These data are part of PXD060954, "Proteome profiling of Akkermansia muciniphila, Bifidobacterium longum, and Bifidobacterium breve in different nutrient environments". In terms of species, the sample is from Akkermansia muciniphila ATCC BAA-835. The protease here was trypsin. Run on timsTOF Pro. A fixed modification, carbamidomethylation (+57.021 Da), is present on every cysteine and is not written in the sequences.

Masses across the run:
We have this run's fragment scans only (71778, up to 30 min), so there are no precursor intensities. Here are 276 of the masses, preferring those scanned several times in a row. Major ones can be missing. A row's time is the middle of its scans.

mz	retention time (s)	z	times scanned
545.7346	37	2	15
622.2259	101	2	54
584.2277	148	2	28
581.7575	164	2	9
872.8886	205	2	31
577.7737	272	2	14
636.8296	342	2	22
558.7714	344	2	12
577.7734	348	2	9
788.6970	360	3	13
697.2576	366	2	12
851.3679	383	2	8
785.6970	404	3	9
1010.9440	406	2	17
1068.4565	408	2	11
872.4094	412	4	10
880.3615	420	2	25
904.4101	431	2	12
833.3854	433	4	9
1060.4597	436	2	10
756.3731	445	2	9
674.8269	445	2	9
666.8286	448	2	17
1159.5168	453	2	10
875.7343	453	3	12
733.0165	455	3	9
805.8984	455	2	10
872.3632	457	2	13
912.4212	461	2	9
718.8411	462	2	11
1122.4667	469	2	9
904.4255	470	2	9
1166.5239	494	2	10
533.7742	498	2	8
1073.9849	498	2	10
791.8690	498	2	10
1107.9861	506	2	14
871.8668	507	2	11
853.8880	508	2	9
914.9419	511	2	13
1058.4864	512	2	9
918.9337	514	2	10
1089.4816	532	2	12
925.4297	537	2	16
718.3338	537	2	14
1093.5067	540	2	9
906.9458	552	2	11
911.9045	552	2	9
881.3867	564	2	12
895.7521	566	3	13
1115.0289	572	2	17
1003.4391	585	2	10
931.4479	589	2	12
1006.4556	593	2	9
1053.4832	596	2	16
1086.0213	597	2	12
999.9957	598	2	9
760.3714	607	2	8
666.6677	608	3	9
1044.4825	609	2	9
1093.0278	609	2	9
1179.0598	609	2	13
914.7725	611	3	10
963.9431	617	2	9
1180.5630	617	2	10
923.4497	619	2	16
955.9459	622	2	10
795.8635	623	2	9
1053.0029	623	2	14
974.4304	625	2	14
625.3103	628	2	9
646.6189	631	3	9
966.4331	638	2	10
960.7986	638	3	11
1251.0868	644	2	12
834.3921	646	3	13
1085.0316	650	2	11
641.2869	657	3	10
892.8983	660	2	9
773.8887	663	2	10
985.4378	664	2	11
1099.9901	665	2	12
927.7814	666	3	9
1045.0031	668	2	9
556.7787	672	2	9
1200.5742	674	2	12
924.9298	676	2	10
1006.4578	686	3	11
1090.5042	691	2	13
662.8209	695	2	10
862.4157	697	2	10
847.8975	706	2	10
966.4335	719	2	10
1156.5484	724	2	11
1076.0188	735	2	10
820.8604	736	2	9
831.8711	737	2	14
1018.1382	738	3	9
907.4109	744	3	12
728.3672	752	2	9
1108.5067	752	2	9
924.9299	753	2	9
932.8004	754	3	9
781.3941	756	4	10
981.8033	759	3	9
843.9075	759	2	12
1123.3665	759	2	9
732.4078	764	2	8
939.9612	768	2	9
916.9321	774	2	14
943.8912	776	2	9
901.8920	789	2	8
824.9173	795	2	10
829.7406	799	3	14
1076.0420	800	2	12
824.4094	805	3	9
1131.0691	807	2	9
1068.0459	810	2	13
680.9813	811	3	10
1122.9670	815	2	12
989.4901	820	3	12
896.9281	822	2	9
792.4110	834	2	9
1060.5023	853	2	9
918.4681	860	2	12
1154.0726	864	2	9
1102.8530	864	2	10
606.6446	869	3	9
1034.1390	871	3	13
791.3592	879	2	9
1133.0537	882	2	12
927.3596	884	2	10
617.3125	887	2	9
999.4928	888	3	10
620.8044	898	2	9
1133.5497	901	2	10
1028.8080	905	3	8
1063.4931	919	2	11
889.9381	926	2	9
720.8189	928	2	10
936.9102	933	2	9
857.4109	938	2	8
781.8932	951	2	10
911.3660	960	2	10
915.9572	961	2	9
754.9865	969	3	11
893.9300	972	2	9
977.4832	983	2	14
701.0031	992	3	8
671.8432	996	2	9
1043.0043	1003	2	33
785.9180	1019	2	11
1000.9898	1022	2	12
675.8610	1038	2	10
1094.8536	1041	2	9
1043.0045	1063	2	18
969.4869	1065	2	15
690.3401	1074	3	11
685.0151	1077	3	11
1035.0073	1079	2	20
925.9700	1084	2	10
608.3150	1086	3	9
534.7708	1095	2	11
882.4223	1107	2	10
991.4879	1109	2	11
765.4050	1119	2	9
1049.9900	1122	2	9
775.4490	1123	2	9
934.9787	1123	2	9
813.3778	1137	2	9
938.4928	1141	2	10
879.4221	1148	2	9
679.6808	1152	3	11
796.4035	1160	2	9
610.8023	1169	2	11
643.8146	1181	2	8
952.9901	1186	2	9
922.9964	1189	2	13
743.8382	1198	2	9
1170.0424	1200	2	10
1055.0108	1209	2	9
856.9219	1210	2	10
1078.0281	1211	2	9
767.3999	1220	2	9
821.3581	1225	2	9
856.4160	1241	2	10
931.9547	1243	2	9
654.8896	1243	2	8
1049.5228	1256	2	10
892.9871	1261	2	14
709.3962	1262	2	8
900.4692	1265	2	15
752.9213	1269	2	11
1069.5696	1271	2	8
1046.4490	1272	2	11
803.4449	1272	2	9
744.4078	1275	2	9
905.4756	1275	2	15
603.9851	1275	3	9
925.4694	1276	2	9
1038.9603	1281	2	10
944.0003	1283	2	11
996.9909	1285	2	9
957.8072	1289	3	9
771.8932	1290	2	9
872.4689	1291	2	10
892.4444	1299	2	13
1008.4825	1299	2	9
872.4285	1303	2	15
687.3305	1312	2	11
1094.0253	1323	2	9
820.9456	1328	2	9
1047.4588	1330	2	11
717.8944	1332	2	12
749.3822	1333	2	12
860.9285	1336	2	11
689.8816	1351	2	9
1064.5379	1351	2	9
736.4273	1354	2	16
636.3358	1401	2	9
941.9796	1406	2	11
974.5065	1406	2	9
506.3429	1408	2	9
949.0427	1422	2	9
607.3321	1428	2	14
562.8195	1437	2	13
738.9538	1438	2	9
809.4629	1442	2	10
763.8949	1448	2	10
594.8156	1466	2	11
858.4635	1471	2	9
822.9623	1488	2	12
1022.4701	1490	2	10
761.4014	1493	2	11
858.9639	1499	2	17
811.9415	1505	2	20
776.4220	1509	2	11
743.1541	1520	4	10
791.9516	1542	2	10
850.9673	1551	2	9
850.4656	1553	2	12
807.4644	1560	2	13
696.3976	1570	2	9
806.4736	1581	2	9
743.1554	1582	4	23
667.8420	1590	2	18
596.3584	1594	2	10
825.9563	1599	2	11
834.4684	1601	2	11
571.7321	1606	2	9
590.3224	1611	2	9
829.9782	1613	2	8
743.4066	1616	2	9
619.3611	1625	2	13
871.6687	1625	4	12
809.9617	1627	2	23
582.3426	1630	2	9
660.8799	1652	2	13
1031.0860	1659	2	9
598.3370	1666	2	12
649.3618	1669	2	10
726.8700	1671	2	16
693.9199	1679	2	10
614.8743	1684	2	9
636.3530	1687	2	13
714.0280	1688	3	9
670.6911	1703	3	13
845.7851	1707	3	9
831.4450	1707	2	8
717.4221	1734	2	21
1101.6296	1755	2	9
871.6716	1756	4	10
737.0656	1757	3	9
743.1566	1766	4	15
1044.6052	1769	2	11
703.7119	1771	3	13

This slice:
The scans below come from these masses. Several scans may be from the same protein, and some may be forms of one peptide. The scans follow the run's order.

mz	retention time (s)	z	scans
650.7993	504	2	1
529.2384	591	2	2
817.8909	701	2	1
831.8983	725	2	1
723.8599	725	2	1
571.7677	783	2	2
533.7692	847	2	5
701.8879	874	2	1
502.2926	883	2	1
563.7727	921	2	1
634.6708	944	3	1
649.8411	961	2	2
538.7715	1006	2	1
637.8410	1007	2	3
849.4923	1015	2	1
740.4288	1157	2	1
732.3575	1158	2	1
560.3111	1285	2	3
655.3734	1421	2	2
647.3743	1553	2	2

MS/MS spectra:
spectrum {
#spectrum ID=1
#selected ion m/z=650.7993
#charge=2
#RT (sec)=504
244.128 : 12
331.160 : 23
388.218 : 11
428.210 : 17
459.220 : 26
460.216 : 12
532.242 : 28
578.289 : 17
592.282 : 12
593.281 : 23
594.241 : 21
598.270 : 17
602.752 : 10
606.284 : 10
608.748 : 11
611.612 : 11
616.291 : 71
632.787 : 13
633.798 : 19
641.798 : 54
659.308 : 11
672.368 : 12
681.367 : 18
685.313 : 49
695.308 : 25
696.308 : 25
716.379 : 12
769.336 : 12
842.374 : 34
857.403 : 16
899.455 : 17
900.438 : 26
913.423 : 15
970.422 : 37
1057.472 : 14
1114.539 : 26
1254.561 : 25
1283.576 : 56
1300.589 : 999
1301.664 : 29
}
Plausible peptides:
  DKSGAFYQNDR - 99%
From: DNA topoisomerase (Amuc_0898, B2UQJ6)
Peak annotations: b2 at 244.128 | b3 at 331.160 | b5 at 459.220 | y4 at 532.242 | a6 at 578.289 | y10 2+ at 593.281 | b6 at 606.284 | precursor-H2O 2+ at 641.798 | y5 at 695.308 | y6 at 842.374 | y7 at 913.423 | y8 at 970.422 | y9 at 1057.472 | precursor at 1300.589

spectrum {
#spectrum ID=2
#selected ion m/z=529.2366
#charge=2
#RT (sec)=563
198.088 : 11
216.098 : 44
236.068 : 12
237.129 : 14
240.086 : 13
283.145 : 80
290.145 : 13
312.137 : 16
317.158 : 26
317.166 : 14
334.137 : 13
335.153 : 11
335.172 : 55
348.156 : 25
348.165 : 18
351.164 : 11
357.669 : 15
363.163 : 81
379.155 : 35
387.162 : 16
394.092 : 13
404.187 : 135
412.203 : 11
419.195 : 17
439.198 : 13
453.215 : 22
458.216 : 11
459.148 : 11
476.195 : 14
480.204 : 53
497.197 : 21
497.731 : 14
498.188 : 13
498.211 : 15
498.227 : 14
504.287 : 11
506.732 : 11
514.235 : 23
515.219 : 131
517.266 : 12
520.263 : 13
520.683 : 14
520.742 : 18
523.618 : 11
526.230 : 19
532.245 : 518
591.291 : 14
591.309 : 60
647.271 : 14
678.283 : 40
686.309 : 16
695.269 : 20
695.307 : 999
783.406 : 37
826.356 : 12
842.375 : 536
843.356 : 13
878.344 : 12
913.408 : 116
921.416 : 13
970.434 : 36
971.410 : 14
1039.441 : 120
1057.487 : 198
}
Compared with scan 1, this peptide measures about 243.13 Da lighter. Shared peaks include scan 1's y4, y5, y6, y7 and y8. Shifted by that mass: scan 1's b5 to 216.098 (b3 here), b6 to 363.163 (b4 here).
Plausible peptides:
  SGAFYQNDR - 99%
From: DNA topoisomerase (Amuc_0898, B2UQJ6)
Peak annotations: b3-H2O at 198.088 | b3 at 216.098 | y2 at 290.145 | a4 at 335.172 | y5 2+ at 348.156 | b4 at 363.163 | y3-NH3 at 387.162 | y3 at 404.187 | int. FYQ at 439.198 | y4-H2O at 514.235 | y4-NH3 at 515.219 | b5 at 526.230 | y4 at 532.245 | y5-NH3 at 678.283 | y5 at 695.307 | y6 at 842.375 | y7 at 913.408 | y8 at 970.434

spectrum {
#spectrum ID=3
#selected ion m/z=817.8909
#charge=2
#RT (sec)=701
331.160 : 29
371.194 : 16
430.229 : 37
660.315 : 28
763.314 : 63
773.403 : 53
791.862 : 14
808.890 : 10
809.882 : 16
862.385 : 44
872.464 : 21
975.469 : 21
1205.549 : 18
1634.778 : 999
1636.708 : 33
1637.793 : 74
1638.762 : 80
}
Plausible peptides:
  SKDVTEIVNACDAGR - 90%
From: DNA topoisomerase (Amuc_0898, B2UQJ6)
Peak annotations: b3 at 331.160 | b4 at 430.229 | b6 at 660.315 | y7 at 763.314 | b7 at 773.403 | precursor-H2O 2+ at 808.890 | y8 at 862.385 | b8 at 872.464 | y9 at 975.469 | y11 at 1205.549 | precursor at 1634.778

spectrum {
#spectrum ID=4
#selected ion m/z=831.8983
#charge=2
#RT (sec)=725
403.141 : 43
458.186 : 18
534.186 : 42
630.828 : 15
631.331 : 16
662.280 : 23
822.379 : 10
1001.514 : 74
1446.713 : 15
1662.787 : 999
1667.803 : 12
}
Plausible peptides:
  SEADMKPLTNAAVCR - 90%
From: DNA topoisomerase (Amuc_0898, B2UQJ6)
Peak annotations: b4 at 403.141 | b5 at 534.186 | y11 2+ at 630.828 | y11 2+ iso1 at 631.331 | b6 at 662.280 | y9 at 1001.514 | y13 at 1446.713 | precursor at 1662.787

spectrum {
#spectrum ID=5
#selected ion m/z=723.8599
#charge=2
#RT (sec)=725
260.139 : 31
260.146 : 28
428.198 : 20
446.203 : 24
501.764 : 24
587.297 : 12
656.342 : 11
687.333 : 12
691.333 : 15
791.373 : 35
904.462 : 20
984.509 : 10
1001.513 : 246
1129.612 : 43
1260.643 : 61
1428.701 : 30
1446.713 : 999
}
Plausible peptides:
  ADMKPLTNAAVCR - 90%
From: DNA topoisomerase (Amuc_0898, B2UQJ6)
Peak annotations: b4-H2O at 428.198 | b4 at 446.203 | b6 at 656.342 | y7 at 791.373 | y8 at 904.462 | y9 at 1001.513 | y10 at 1129.612 | y11 at 1260.643 | precursor at 1446.713

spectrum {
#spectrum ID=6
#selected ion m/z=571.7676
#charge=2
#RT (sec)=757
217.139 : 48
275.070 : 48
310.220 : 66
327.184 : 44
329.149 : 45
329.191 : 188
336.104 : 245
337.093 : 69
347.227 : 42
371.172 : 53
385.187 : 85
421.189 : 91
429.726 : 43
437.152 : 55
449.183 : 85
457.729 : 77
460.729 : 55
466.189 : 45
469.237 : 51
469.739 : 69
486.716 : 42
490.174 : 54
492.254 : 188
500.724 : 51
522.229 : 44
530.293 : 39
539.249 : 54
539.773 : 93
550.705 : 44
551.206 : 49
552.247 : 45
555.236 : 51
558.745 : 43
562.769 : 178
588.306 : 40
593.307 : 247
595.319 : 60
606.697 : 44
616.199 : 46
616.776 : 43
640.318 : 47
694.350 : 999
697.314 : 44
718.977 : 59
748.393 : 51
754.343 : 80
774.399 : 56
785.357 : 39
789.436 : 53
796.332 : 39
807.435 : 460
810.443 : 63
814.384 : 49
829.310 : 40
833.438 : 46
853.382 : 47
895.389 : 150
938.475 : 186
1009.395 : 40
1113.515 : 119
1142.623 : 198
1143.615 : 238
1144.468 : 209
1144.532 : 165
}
Plausible peptides:
  GM[Oxidation]MLTTYPGR - 95%
From: Uncharacterized protein (Amuc_0174, B2ULX4)
Peak annotations: y3 at 329.191 | b3 at 336.104 | b4-CH4SO at 385.187 | a4 at 421.189 | b4 at 449.183 | y8-H2O 2+ at 460.729 | y8 2+ at 469.739 | y4 at 492.254 | precursor-CH4SO 2+ at 539.773 | precursor-H2O 2+ at 562.769 | y5 at 593.307 | y6 at 694.350 | y7-H2O at 789.436 | b7-H2O at 796.332 | y7 at 807.435 | y8 at 938.475

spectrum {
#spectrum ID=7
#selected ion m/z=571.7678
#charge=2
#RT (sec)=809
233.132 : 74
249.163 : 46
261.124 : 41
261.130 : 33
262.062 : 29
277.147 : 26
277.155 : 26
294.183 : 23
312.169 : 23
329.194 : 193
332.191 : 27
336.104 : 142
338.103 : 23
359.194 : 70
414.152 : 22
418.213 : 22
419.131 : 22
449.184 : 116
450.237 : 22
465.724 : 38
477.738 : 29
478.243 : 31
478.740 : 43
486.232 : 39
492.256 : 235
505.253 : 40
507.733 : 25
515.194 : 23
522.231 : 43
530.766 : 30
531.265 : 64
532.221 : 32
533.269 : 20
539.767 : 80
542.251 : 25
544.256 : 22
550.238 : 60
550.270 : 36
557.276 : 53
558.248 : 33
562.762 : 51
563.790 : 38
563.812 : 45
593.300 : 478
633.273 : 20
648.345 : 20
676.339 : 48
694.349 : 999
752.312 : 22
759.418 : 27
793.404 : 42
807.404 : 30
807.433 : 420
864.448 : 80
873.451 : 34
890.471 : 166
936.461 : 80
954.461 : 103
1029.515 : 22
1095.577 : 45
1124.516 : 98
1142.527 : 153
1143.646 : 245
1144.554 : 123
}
Same precursor as scan 6. A modification may sit on another residue here, which would move the fragments between the two sites. Shared peaks include scan 6's b3, b4, y3, y4, y5, y6 and y7.
Plausible peptides:
  GMM[Oxidation]LTTYPGR - 99%
From: Uncharacterized protein (Amuc_0174, B2ULX4)
Peak annotations: int. M[Oxidation]L-CO at 233.132 | int. M[Oxidation]L at 261.124 | y3-NH3 at 312.169 | y3 at 329.194 | b3 at 336.104 | b4 at 449.184 | y8 2+ at 477.738 | y8 2+ iso1 at 478.243 | y4 at 492.256 | b5-H2O at 532.221 | precursor-CH4SO 2+ at 539.767 | b5 at 550.238 | precursor-H2O 2+ at 562.762 | y5 at 593.300 | b6-H2O at 633.273 | y6-H2O at 676.339 | y6 at 694.349 | y7 at 807.433 | y8-CH4SO at 890.471 | y8-H2O at 936.461 | y8 at 954.461 | precursor at 1142.527

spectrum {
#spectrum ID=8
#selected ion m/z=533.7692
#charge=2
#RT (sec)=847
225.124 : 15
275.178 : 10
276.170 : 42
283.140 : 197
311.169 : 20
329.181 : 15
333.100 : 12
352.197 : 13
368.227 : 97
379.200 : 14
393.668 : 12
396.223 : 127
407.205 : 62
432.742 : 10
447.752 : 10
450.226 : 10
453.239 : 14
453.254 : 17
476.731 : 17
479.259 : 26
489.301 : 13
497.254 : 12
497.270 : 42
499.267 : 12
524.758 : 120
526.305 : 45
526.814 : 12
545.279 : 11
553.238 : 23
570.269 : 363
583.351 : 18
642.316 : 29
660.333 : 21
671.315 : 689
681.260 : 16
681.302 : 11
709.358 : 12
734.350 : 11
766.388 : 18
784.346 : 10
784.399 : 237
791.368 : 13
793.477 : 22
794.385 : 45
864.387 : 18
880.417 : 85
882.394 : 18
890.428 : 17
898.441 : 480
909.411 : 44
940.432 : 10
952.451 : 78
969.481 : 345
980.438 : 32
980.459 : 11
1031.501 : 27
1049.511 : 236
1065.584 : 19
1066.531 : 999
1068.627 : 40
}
Plausible peptides:
  PANLTYMTR - 99%
From: Uncharacterized protein (Amuc_0174, B2ULX4)
Peak annotations: b3 at 283.140 | int. NLT-H2O at 311.169 | int. NLT at 329.181 | a4 at 368.227 | b4-NH3 at 379.200 | b4 at 396.223 | y3 at 407.205 | y8-NH3 2+ at 476.731 | b5-H2O at 479.259 | b5 at 497.270 | y4-NH3 at 553.238 | y4 at 570.269 | b6-H2O at 642.316 | b6 at 660.333 | y5 at 671.315 | y6-H2O at 766.388 | y6 at 784.399 | b7 at 791.368 | y7 at 898.441 | y8-NH3 at 952.451 | y8 at 969.481 | precursor at 1066.531

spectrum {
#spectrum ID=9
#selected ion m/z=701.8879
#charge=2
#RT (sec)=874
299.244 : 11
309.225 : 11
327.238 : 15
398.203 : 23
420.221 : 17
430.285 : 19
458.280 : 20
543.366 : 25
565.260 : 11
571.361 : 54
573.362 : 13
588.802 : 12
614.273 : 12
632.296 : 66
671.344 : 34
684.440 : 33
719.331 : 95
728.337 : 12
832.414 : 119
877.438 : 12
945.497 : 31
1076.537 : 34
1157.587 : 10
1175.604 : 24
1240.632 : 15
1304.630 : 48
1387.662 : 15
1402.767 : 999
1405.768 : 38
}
Plausible peptides:
  KVVMIISPDSTGR - 99%
From: Uncharacterized protein (Amuc_0174, B2ULX4)
Peak annotations: a3 at 299.244 | b3-H2O at 309.225 | b3 at 327.238 | y4 at 420.221 | a4 at 430.285 | b4 at 458.280 | a5 at 543.366 | b5 at 571.361 | y6 at 632.296 | b6 at 684.440 | y7 at 719.331 | y8 at 832.414 | y9 at 945.497 | y10 at 1076.537 | y11-H2O at 1157.587 | y11 at 1175.604 | precursor at 1402.767

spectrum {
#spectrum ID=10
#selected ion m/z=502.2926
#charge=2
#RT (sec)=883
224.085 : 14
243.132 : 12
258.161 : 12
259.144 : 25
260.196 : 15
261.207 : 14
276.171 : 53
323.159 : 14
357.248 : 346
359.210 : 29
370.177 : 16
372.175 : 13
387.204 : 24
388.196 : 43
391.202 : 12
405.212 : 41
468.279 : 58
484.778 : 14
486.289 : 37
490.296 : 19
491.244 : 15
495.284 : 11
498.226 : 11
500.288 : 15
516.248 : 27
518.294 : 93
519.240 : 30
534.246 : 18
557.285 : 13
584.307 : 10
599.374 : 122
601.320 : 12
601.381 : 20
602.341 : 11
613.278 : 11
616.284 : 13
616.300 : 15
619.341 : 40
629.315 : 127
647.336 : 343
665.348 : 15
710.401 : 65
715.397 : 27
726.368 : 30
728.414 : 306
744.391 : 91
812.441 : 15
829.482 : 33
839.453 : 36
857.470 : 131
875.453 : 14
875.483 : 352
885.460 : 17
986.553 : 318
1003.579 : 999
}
Plausible peptides:
  KFELEPIK - 99%
From: DNA topoisomerase (Amuc_0898, B2UQJ6)
Peak annotations: int. EL at 243.132 | b2-H2O at 258.161 | b2-NH3 at 259.144 | y2 at 260.196 | b2 at 276.171 | y3 at 357.248 | int. ELE at 372.175 | b3-H2O at 387.204 | b3 at 405.212 | y4-H2O at 468.279 | y4 at 486.289 | b4-H2O at 500.288 | b4 at 518.294 | int. FELE at 519.240 | y5 at 599.374 | a5 at 619.341 | b5 at 647.336 | y6-H2O at 710.401 | y6 at 728.414 | b6 at 744.391 | a7 at 829.482 | b7-H2O at 839.453 | b7 at 857.470 | y7 at 875.483 | precursor at 1003.579

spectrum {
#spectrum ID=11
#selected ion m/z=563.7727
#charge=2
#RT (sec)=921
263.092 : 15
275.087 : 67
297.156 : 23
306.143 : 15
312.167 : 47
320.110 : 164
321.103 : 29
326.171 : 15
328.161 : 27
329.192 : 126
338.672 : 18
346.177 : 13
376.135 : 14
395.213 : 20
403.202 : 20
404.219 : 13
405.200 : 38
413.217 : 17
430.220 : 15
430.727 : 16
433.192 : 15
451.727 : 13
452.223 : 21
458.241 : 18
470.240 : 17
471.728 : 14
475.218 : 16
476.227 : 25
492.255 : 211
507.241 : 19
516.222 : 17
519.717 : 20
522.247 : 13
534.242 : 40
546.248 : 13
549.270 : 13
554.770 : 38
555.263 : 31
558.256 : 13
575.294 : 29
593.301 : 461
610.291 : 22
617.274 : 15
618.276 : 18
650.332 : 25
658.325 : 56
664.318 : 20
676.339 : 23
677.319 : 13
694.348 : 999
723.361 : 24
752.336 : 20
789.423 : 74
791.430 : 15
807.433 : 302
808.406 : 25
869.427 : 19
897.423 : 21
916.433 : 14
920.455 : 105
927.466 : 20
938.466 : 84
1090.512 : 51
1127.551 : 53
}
Relative to scan 6, the neutral mass is about 15.99 Da lighter. Shared peaks include that scan's y3, y4, y5, y6, y7 and y8. Shifted by that mass: scan 6's b3 to 320.110, b4 to 433.192.
Plausible peptides:
  GMMLTTYPGR - 99%
From: Uncharacterized protein (Amuc_0174, B2ULX4)
Peak annotations: y5 2+ at 297.156 | y3-NH3 at 312.167 | b3 at 320.110 | y3 at 329.192 | y6-H2O 2+ at 338.672 | int. MLT at 346.177 | y7-H2O 2+ at 395.213 | y7 2+ at 404.219 | a4 at 405.200 | b4 at 433.192 | y4 at 492.255 | b5-H2O at 516.222 | b5 at 534.242 | precursor-H2O 2+ at 554.770 | precursor-NH3 2+ at 555.263 | y5-H2O at 575.294 | y5 at 593.301 | b6-H2O at 617.274 | y6-H2O at 676.339 | y6-NH3 at 677.319 | y6 at 694.348 | y7-H2O at 789.423 | y7 at 807.433 | y8-H2O at 920.455 | y8 at 938.466

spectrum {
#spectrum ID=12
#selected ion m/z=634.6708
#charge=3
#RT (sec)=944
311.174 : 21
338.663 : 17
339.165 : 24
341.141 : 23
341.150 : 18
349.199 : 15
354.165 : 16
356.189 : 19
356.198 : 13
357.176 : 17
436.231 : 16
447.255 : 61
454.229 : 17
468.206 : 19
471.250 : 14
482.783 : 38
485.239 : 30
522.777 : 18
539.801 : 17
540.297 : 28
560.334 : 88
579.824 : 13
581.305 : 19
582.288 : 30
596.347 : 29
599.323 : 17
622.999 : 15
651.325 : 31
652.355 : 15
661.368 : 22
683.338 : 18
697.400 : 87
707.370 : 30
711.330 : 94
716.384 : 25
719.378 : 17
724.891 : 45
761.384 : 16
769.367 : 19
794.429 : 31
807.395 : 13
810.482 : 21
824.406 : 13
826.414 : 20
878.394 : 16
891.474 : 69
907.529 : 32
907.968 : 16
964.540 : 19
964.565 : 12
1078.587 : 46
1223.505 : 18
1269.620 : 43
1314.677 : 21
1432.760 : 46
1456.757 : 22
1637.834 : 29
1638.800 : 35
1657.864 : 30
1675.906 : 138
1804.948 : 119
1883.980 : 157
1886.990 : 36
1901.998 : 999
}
Plausible peptides: no peptide assigned

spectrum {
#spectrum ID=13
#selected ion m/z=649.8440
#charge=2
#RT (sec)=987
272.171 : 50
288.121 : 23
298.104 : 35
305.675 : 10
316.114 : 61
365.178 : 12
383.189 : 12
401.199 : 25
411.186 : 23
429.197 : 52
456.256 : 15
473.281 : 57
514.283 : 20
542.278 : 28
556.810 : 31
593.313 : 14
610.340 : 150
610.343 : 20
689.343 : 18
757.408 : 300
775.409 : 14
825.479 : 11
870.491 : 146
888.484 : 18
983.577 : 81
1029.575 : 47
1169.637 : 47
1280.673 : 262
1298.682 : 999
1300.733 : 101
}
Plausible peptides:
  EGELIFHNLAR - 99%
From: DNA topoisomerase (Amuc_0898, B2UQJ6)
Peak annotations: a3 at 288.121 | b3-H2O at 298.104 | y5 2+ at 305.675 | b3 at 316.114 | a4 at 401.199 | b4-H2O at 411.186 | b4 at 429.197 | y4-NH3 at 456.256 | y4 at 473.281 | a5 at 514.283 | b5 at 542.278 | y9 2+ at 556.810 | y5-NH3 at 593.313 | y5 at 610.343 | b6 at 689.343 | y6 at 757.408 | y7 at 870.491 | y8 at 983.577 | y10 at 1169.637 | precursor at 1298.682

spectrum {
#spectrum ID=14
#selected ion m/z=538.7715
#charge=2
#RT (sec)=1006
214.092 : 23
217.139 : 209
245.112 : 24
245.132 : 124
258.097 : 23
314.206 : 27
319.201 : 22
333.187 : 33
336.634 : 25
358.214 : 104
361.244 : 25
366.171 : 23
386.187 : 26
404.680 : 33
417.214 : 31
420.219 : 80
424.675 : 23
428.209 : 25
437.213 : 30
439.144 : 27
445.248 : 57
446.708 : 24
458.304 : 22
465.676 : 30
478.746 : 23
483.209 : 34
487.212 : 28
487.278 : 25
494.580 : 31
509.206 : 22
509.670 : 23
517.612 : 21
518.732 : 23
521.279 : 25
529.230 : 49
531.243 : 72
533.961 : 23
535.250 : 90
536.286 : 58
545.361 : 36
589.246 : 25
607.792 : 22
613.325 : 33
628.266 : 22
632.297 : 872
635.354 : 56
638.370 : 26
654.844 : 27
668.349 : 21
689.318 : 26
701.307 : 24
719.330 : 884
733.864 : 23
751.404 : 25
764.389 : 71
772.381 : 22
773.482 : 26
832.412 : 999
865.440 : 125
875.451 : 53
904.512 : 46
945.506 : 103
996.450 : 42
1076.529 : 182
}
Compared with scan 9, this peptide measures about 326.23 Da lighter. The peaks in common include scan 9's y4, y6, y7, y8 and y9. Shifted by that mass: that scan's b5 to 245.132 (b2 here), b6 to 358.214 (b3 here).
Plausible peptides:
  MIISPDSTGR - 99%
From: Uncharacterized protein (Amuc_0174, B2ULX4)
Peak annotations: a2 at 217.139 | b2 at 245.132 | int. IIS at 314.206 | y3 at 333.187 | b3 at 358.214 | y4 at 420.219 | b4 at 445.248 | y5 at 535.250 | y6 at 632.297 | y7 at 719.330 | y8 at 832.412 | y9 at 945.506

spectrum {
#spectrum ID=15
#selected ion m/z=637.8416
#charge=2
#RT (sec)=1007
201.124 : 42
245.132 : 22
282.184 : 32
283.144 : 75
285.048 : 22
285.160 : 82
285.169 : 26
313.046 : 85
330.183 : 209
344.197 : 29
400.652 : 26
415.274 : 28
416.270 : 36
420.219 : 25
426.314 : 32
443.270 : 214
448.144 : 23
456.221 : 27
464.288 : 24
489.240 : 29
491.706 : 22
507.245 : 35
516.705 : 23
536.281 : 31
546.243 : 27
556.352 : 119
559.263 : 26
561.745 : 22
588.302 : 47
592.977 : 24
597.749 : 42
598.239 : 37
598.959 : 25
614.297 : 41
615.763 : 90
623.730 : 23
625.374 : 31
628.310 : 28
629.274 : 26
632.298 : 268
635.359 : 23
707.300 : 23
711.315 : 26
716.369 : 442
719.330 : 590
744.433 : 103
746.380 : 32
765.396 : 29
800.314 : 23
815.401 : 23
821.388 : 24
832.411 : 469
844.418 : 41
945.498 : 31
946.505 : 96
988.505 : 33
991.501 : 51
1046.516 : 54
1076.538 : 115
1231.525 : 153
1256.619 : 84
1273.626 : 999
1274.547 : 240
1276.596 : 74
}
Relative to scan 9, the neutral mass is about 128.09 Da lighter. Recurring here: scan 9's y4, y6, y7, y8, y9 and y10. Moved by the same mass: that scan's b4 to 330.183 (b3 here), b5 to 443.270 (b4 here), b6 to 556.352 (b5 here).
Plausible peptides:
  VVMIISPDSTGR - 99%
From: Uncharacterized protein (Amuc_0174, B2ULX4)
Peak annotations: b3 at 330.183 | int. VMI at 344.197 | a4 at 415.274 | y4 at 420.219 | b4 at 443.270 | b5 at 556.352 | y11 2+ at 588.302 | b6-H2O at 625.374 | y6 at 632.298 | y7 at 719.330 | y8 at 832.411 | y9 at 945.498 | y10 at 1076.538

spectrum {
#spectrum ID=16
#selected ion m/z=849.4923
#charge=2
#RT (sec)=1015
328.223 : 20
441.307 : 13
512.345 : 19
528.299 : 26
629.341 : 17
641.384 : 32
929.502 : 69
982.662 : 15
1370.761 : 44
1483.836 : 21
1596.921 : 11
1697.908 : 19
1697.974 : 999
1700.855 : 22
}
Plausible peptides:
  TLIIAEKPSVATDLAR - 90%
From: DNA topoisomerase (Amuc_0898, B2UQJ6)
Peak annotations: b3 at 328.223 | b4 at 441.307 | b5 at 512.345 | y12 2+ at 629.341 | b6 at 641.384 | y9 at 929.502 | y13 at 1370.761 | y14 at 1483.836 | y15 at 1596.921 | precursor at 1697.974

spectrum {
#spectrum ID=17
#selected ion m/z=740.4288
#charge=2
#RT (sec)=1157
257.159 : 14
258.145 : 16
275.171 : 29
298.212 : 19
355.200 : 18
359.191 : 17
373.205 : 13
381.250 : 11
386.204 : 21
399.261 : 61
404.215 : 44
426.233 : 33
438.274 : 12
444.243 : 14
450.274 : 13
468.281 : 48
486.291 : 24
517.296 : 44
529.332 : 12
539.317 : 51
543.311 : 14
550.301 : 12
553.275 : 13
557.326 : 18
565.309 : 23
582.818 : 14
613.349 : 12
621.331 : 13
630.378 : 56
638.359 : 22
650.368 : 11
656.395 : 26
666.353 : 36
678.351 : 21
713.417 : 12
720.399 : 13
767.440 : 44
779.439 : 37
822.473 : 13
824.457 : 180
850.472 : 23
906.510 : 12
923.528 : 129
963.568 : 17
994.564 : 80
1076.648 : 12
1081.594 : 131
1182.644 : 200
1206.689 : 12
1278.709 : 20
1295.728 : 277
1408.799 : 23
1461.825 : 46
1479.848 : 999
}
Plausible peptides:
  AIITSAVGHLLEQK - 99%
From: DNA topoisomerase (Amuc_0898, B2UQJ6)
Peak annotations: y2-H2O at 257.159 | y2-NH3 at 258.145 | y2 at 275.171 | b3 at 298.212 | int. TSAV at 359.191 | int. ITSA at 373.205 | b4-H2O at 381.250 | y3-H2O at 386.204 | b4 at 399.261 | y3 at 404.215 | b5-H2O at 468.281 | b5 at 486.291 | y4 at 517.296 | a6 at 529.332 | b6-H2O at 539.317 | b6 at 557.326 | y11-H2O 2+ at 582.818 | y5-NH3 at 613.349 | y5 at 630.378 | b7 at 656.395 | b8 at 713.417 | y6 at 767.440 | y7 at 824.457 | b9 at 850.472 | y8-NH3 at 906.510 | y8 at 923.528 | b10 at 963.568 | y9 at 994.564 | b11 at 1076.648 | y10 at 1081.594 | y11 at 1182.644 | y12-NH3 at 1278.709 | y12 at 1295.728 | y13 at 1408.799 | precursor at 1479.848

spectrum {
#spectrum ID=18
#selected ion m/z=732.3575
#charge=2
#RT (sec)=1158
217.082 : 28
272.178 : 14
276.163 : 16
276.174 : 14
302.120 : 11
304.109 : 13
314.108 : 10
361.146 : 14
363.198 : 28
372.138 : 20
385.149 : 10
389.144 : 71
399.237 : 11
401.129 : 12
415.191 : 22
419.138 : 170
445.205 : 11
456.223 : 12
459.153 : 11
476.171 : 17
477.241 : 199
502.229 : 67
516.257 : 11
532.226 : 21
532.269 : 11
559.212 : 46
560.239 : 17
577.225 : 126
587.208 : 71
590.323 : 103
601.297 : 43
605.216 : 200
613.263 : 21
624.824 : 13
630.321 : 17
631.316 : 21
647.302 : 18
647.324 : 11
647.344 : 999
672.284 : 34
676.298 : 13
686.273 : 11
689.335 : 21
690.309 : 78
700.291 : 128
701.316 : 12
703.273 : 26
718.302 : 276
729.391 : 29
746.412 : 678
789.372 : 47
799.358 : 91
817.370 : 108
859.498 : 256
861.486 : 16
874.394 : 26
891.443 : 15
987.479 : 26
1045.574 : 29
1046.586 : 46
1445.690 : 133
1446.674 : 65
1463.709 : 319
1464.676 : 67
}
Plausible peptides:
  SESDWLVGLNSTR - 99%
From: DNA topoisomerase (Amuc_0898, B2UQJ6)
Peak annotations: b2 at 217.082 | y2 at 276.163 | b3 at 304.109 | y3 at 363.198 | int. SDW at 389.144 | int. WLV at 399.237 | b4-H2O at 401.129 | b4 at 419.138 | y4 at 477.241 | int. SDWL at 502.229 | a5 at 577.225 | b5-H2O at 587.208 | y5 at 590.323 | b5 at 605.216 | y6-NH3 at 630.321 | y6 at 647.344 | a6 at 690.309 | b6-H2O at 700.291 | b6 at 718.302 | y7-NH3 at 729.391 | y7 at 746.412 | a7 at 789.372 | b7-H2O at 799.358 | b7 at 817.370 | y8 at 859.498 | b8 at 874.394 | b9 at 987.479 | y9 at 1045.574 | precursor at 1463.709

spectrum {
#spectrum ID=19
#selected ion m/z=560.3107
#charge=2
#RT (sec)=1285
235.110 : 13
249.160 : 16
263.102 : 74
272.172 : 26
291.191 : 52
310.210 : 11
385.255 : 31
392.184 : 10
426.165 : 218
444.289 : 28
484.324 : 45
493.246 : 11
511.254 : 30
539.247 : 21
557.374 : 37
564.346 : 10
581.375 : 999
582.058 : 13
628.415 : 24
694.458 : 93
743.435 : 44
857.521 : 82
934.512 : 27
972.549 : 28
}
Plausible peptides:
  FDYLPVIPR - 99%
From: DNA topoisomerase (Amuc_0898, B2UQJ6)
Peak annotations: a2 at 235.110 | b2 at 263.102 | y2 at 272.172 | y5 2+ at 291.191 | int. LPV at 310.210 | y3 at 385.255 | int. DYL at 392.184 | b3 at 426.165 | y4 at 484.324 | a4 at 511.254 | b4 at 539.247 | y5-NH3 at 564.346 | y5 at 581.375 | y6 at 694.458 | y7 at 857.521 | y8 at 972.549

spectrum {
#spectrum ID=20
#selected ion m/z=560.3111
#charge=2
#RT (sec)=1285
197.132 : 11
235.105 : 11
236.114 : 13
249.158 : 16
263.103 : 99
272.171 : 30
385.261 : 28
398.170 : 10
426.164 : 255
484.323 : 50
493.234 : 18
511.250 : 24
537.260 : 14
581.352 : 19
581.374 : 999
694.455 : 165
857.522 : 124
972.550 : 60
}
The same precursor as scan 19 and at about the same time. The peaks in common include scan 19's b3, y2, y3, y4, y5, y6, y7 and y8.
Plausible peptides:
  FDYLPVIPR - 99%
From: DNA topoisomerase (Amuc_0898, B2UQJ6)
Peak annotations: a2 at 235.105 | b2 at 263.103 | y2 at 272.171 | y3 at 385.261 | a3 at 398.170 | b3 at 426.164 | y4 at 484.323 | y5 at 581.374 | y6 at 694.455 | y7 at 857.522 | y8 at 972.550

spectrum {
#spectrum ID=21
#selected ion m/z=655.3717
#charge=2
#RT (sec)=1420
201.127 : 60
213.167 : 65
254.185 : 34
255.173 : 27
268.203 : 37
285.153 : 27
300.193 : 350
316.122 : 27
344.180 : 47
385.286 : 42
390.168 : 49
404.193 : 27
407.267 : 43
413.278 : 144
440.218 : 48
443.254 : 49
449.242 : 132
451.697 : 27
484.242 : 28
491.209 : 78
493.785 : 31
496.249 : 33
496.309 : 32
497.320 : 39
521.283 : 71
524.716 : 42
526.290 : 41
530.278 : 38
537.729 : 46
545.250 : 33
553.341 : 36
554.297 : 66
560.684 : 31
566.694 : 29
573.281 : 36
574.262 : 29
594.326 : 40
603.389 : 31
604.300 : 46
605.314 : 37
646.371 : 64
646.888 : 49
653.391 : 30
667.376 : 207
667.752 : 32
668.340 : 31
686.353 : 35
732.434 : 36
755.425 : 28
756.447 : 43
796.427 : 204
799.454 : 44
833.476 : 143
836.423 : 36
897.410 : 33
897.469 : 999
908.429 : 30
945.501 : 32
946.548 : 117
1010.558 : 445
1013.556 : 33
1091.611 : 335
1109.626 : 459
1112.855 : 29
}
Plausible peptides:
  TVVLTELM[Oxidation]IFK - 99%
From: Uncharacterized protein (Amuc_0174, B2ULX4)
Peak annotations: b2 at 201.127 | b3 at 300.193 | int. LTE at 344.180 | int. ELM[Oxidation] at 390.168 | y3 at 407.267 | b4 at 413.278 | y7 2+ at 449.242 | b5-H2O at 496.309 | y4 at 554.297 | y5-CH4SO at 603.389 | precursor-H2O 2+ at 646.371 | y5 at 667.376 | b7 at 756.447 | y6 at 796.427 | y7-CH4SO at 833.476 | y7 at 897.469 | y8 at 1010.558 | y9-H2O at 1091.611 | y9 at 1109.626

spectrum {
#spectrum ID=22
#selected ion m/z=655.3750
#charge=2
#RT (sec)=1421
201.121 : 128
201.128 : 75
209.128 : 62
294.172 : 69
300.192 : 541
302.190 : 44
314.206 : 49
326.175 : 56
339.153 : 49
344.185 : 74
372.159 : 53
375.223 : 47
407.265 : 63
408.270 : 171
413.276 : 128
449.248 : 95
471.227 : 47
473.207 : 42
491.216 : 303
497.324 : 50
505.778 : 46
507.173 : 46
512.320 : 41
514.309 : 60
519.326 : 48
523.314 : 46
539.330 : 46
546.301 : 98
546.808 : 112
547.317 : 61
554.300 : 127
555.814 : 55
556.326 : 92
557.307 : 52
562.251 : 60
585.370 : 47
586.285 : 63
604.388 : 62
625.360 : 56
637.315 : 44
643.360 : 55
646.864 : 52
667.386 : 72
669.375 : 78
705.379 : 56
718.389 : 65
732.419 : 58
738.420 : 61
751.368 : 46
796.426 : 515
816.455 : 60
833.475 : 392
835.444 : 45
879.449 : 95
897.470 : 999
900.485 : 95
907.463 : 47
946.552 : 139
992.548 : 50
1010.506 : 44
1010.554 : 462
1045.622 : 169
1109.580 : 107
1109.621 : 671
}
Same precursor as scan 21 and at about the same time. Recurring here: scan 21's y3, y4, y5, y6, y7, y7 2+, y8 and y9.
Plausible peptides:
  TVVLTELM[Oxidation]IFK - 99%
From: Uncharacterized protein (Amuc_0174, B2ULX4)
Peak annotations: b2 at 201.121 | b3 at 300.192 | int. VLT at 314.206 | y3 at 407.265 | b4 at 413.276 | y7 2+ at 449.248 | int. TELM[Oxidation] at 491.216 | y8 2+ at 505.778 | y9-NH3 2+ at 546.808 | y4 at 554.300 | b6-H2O at 625.360 | b6 at 643.360 | precursor-NH3 2+ at 646.864 | y5 at 667.386 | y6 at 796.426 | y7-CH4SO at 833.475 | y7-H2O at 879.449 | y7 at 897.470 | y8-CH4SO at 946.552 | y8-H2O at 992.548 | y8 at 1010.554 | y9-CH4SO at 1045.622 | y9 at 1109.621

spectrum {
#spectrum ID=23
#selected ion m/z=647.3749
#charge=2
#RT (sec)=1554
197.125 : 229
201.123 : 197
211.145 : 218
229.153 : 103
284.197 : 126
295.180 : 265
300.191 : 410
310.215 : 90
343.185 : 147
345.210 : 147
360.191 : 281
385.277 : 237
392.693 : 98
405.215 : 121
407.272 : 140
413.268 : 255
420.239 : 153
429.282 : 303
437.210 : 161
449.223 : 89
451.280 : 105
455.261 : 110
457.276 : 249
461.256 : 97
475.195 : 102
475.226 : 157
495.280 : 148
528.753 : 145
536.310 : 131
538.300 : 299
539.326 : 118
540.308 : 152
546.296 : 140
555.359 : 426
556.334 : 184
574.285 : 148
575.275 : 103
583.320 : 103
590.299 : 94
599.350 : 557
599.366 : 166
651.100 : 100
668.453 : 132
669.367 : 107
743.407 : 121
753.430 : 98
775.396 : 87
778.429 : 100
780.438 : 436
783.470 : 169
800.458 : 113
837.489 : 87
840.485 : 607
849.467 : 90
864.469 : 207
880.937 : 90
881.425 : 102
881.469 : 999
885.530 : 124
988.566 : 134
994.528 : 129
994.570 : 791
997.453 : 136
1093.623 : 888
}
Against scan 21, this peptide measures about 15.99 Da lighter. Shared peaks include scan 21's b2, b3, b4 and y3. Moved by the same mass: scan 21's y4 to 538.300, y6 to 780.438, y7 to 881.469, y8 to 994.570, y9 to 1093.623.
Plausible peptides:
  TVVLTELMIFK - 99%
From: Uncharacterized protein (Amuc_0174, B2ULX4)
Peak annotations: b2 at 201.123 | b3 at 300.191 | a4 at 385.277 | y3 at 407.272 | b4 at 413.268 | y4 at 538.300 | y6 at 780.438 | y7-NH3 at 864.469 | y7 at 881.469 | y8 at 994.570 | y9 at 1093.623

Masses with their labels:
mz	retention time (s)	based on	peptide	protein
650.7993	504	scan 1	DKSGAFYQNDR	DNA topoisomerase (B2UQJ6)
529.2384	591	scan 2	SGAFYQNDR	DNA topoisomerase (B2UQJ6)
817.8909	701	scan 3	SKDVTEIVNACDAGR	DNA topoisomerase (B2UQJ6)
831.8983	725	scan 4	SEADMKPLTNAAVCR	DNA topoisomerase (B2UQJ6)
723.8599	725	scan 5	ADMKPLTNAAVCR	DNA topoisomerase (B2UQJ6)
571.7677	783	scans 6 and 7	GMM[Oxidation]LTTYPGR	Uncharacterized protein (B2ULX4)
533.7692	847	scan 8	PANLTYMTR	Uncharacterized protein (B2ULX4)
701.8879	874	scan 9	KVVMIISPDSTGR	Uncharacterized protein (B2ULX4)
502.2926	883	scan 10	KFELEPIK	DNA topoisomerase (B2UQJ6)
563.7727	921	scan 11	GMMLTTYPGR	Uncharacterized protein (B2ULX4)
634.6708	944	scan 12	unknown	-
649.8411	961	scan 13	EGELIFHNLAR	DNA topoisomerase (B2UQJ6)
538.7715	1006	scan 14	MIISPDSTGR	Uncharacterized protein (B2ULX4)
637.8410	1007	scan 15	VVMIISPDSTGR	Uncharacterized protein (B2ULX4)
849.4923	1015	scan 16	TLIIAEKPSVATDLAR	DNA topoisomerase (B2UQJ6)
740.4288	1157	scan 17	AIITSAVGHLLEQK	DNA topoisomerase (B2UQJ6)
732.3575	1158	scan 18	SESDWLVGLNSTR	DNA topoisomerase (B2UQJ6)
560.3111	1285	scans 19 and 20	FDYLPVIPR	DNA topoisomerase (B2UQJ6)
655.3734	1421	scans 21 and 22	TVVLTELM[Oxidation]IFK	Uncharacterized protein (B2ULX4)
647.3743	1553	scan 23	TVVLTELMIFK	Uncharacterized protein (B2ULX4)

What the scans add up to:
- Scans 1, 2, 3, 4, 5, 10, 13, 16, 17, 18, 19 and 20: 11 peptides of DNA topoisomerase (Amuc_0898, B2UQJ6). These scans cover residues 4-19, 31-55, 69-85, 100-125 and 155-182 of its 869 residues.
- Scans 6, 7, 8, 9, 11, 14, 15, 21, 22 and 23: 6 peptides of Uncharacterized protein (Amuc_0174, B2ULX4). These scans cover residues 221-229 and 242-275 of its 285 residues.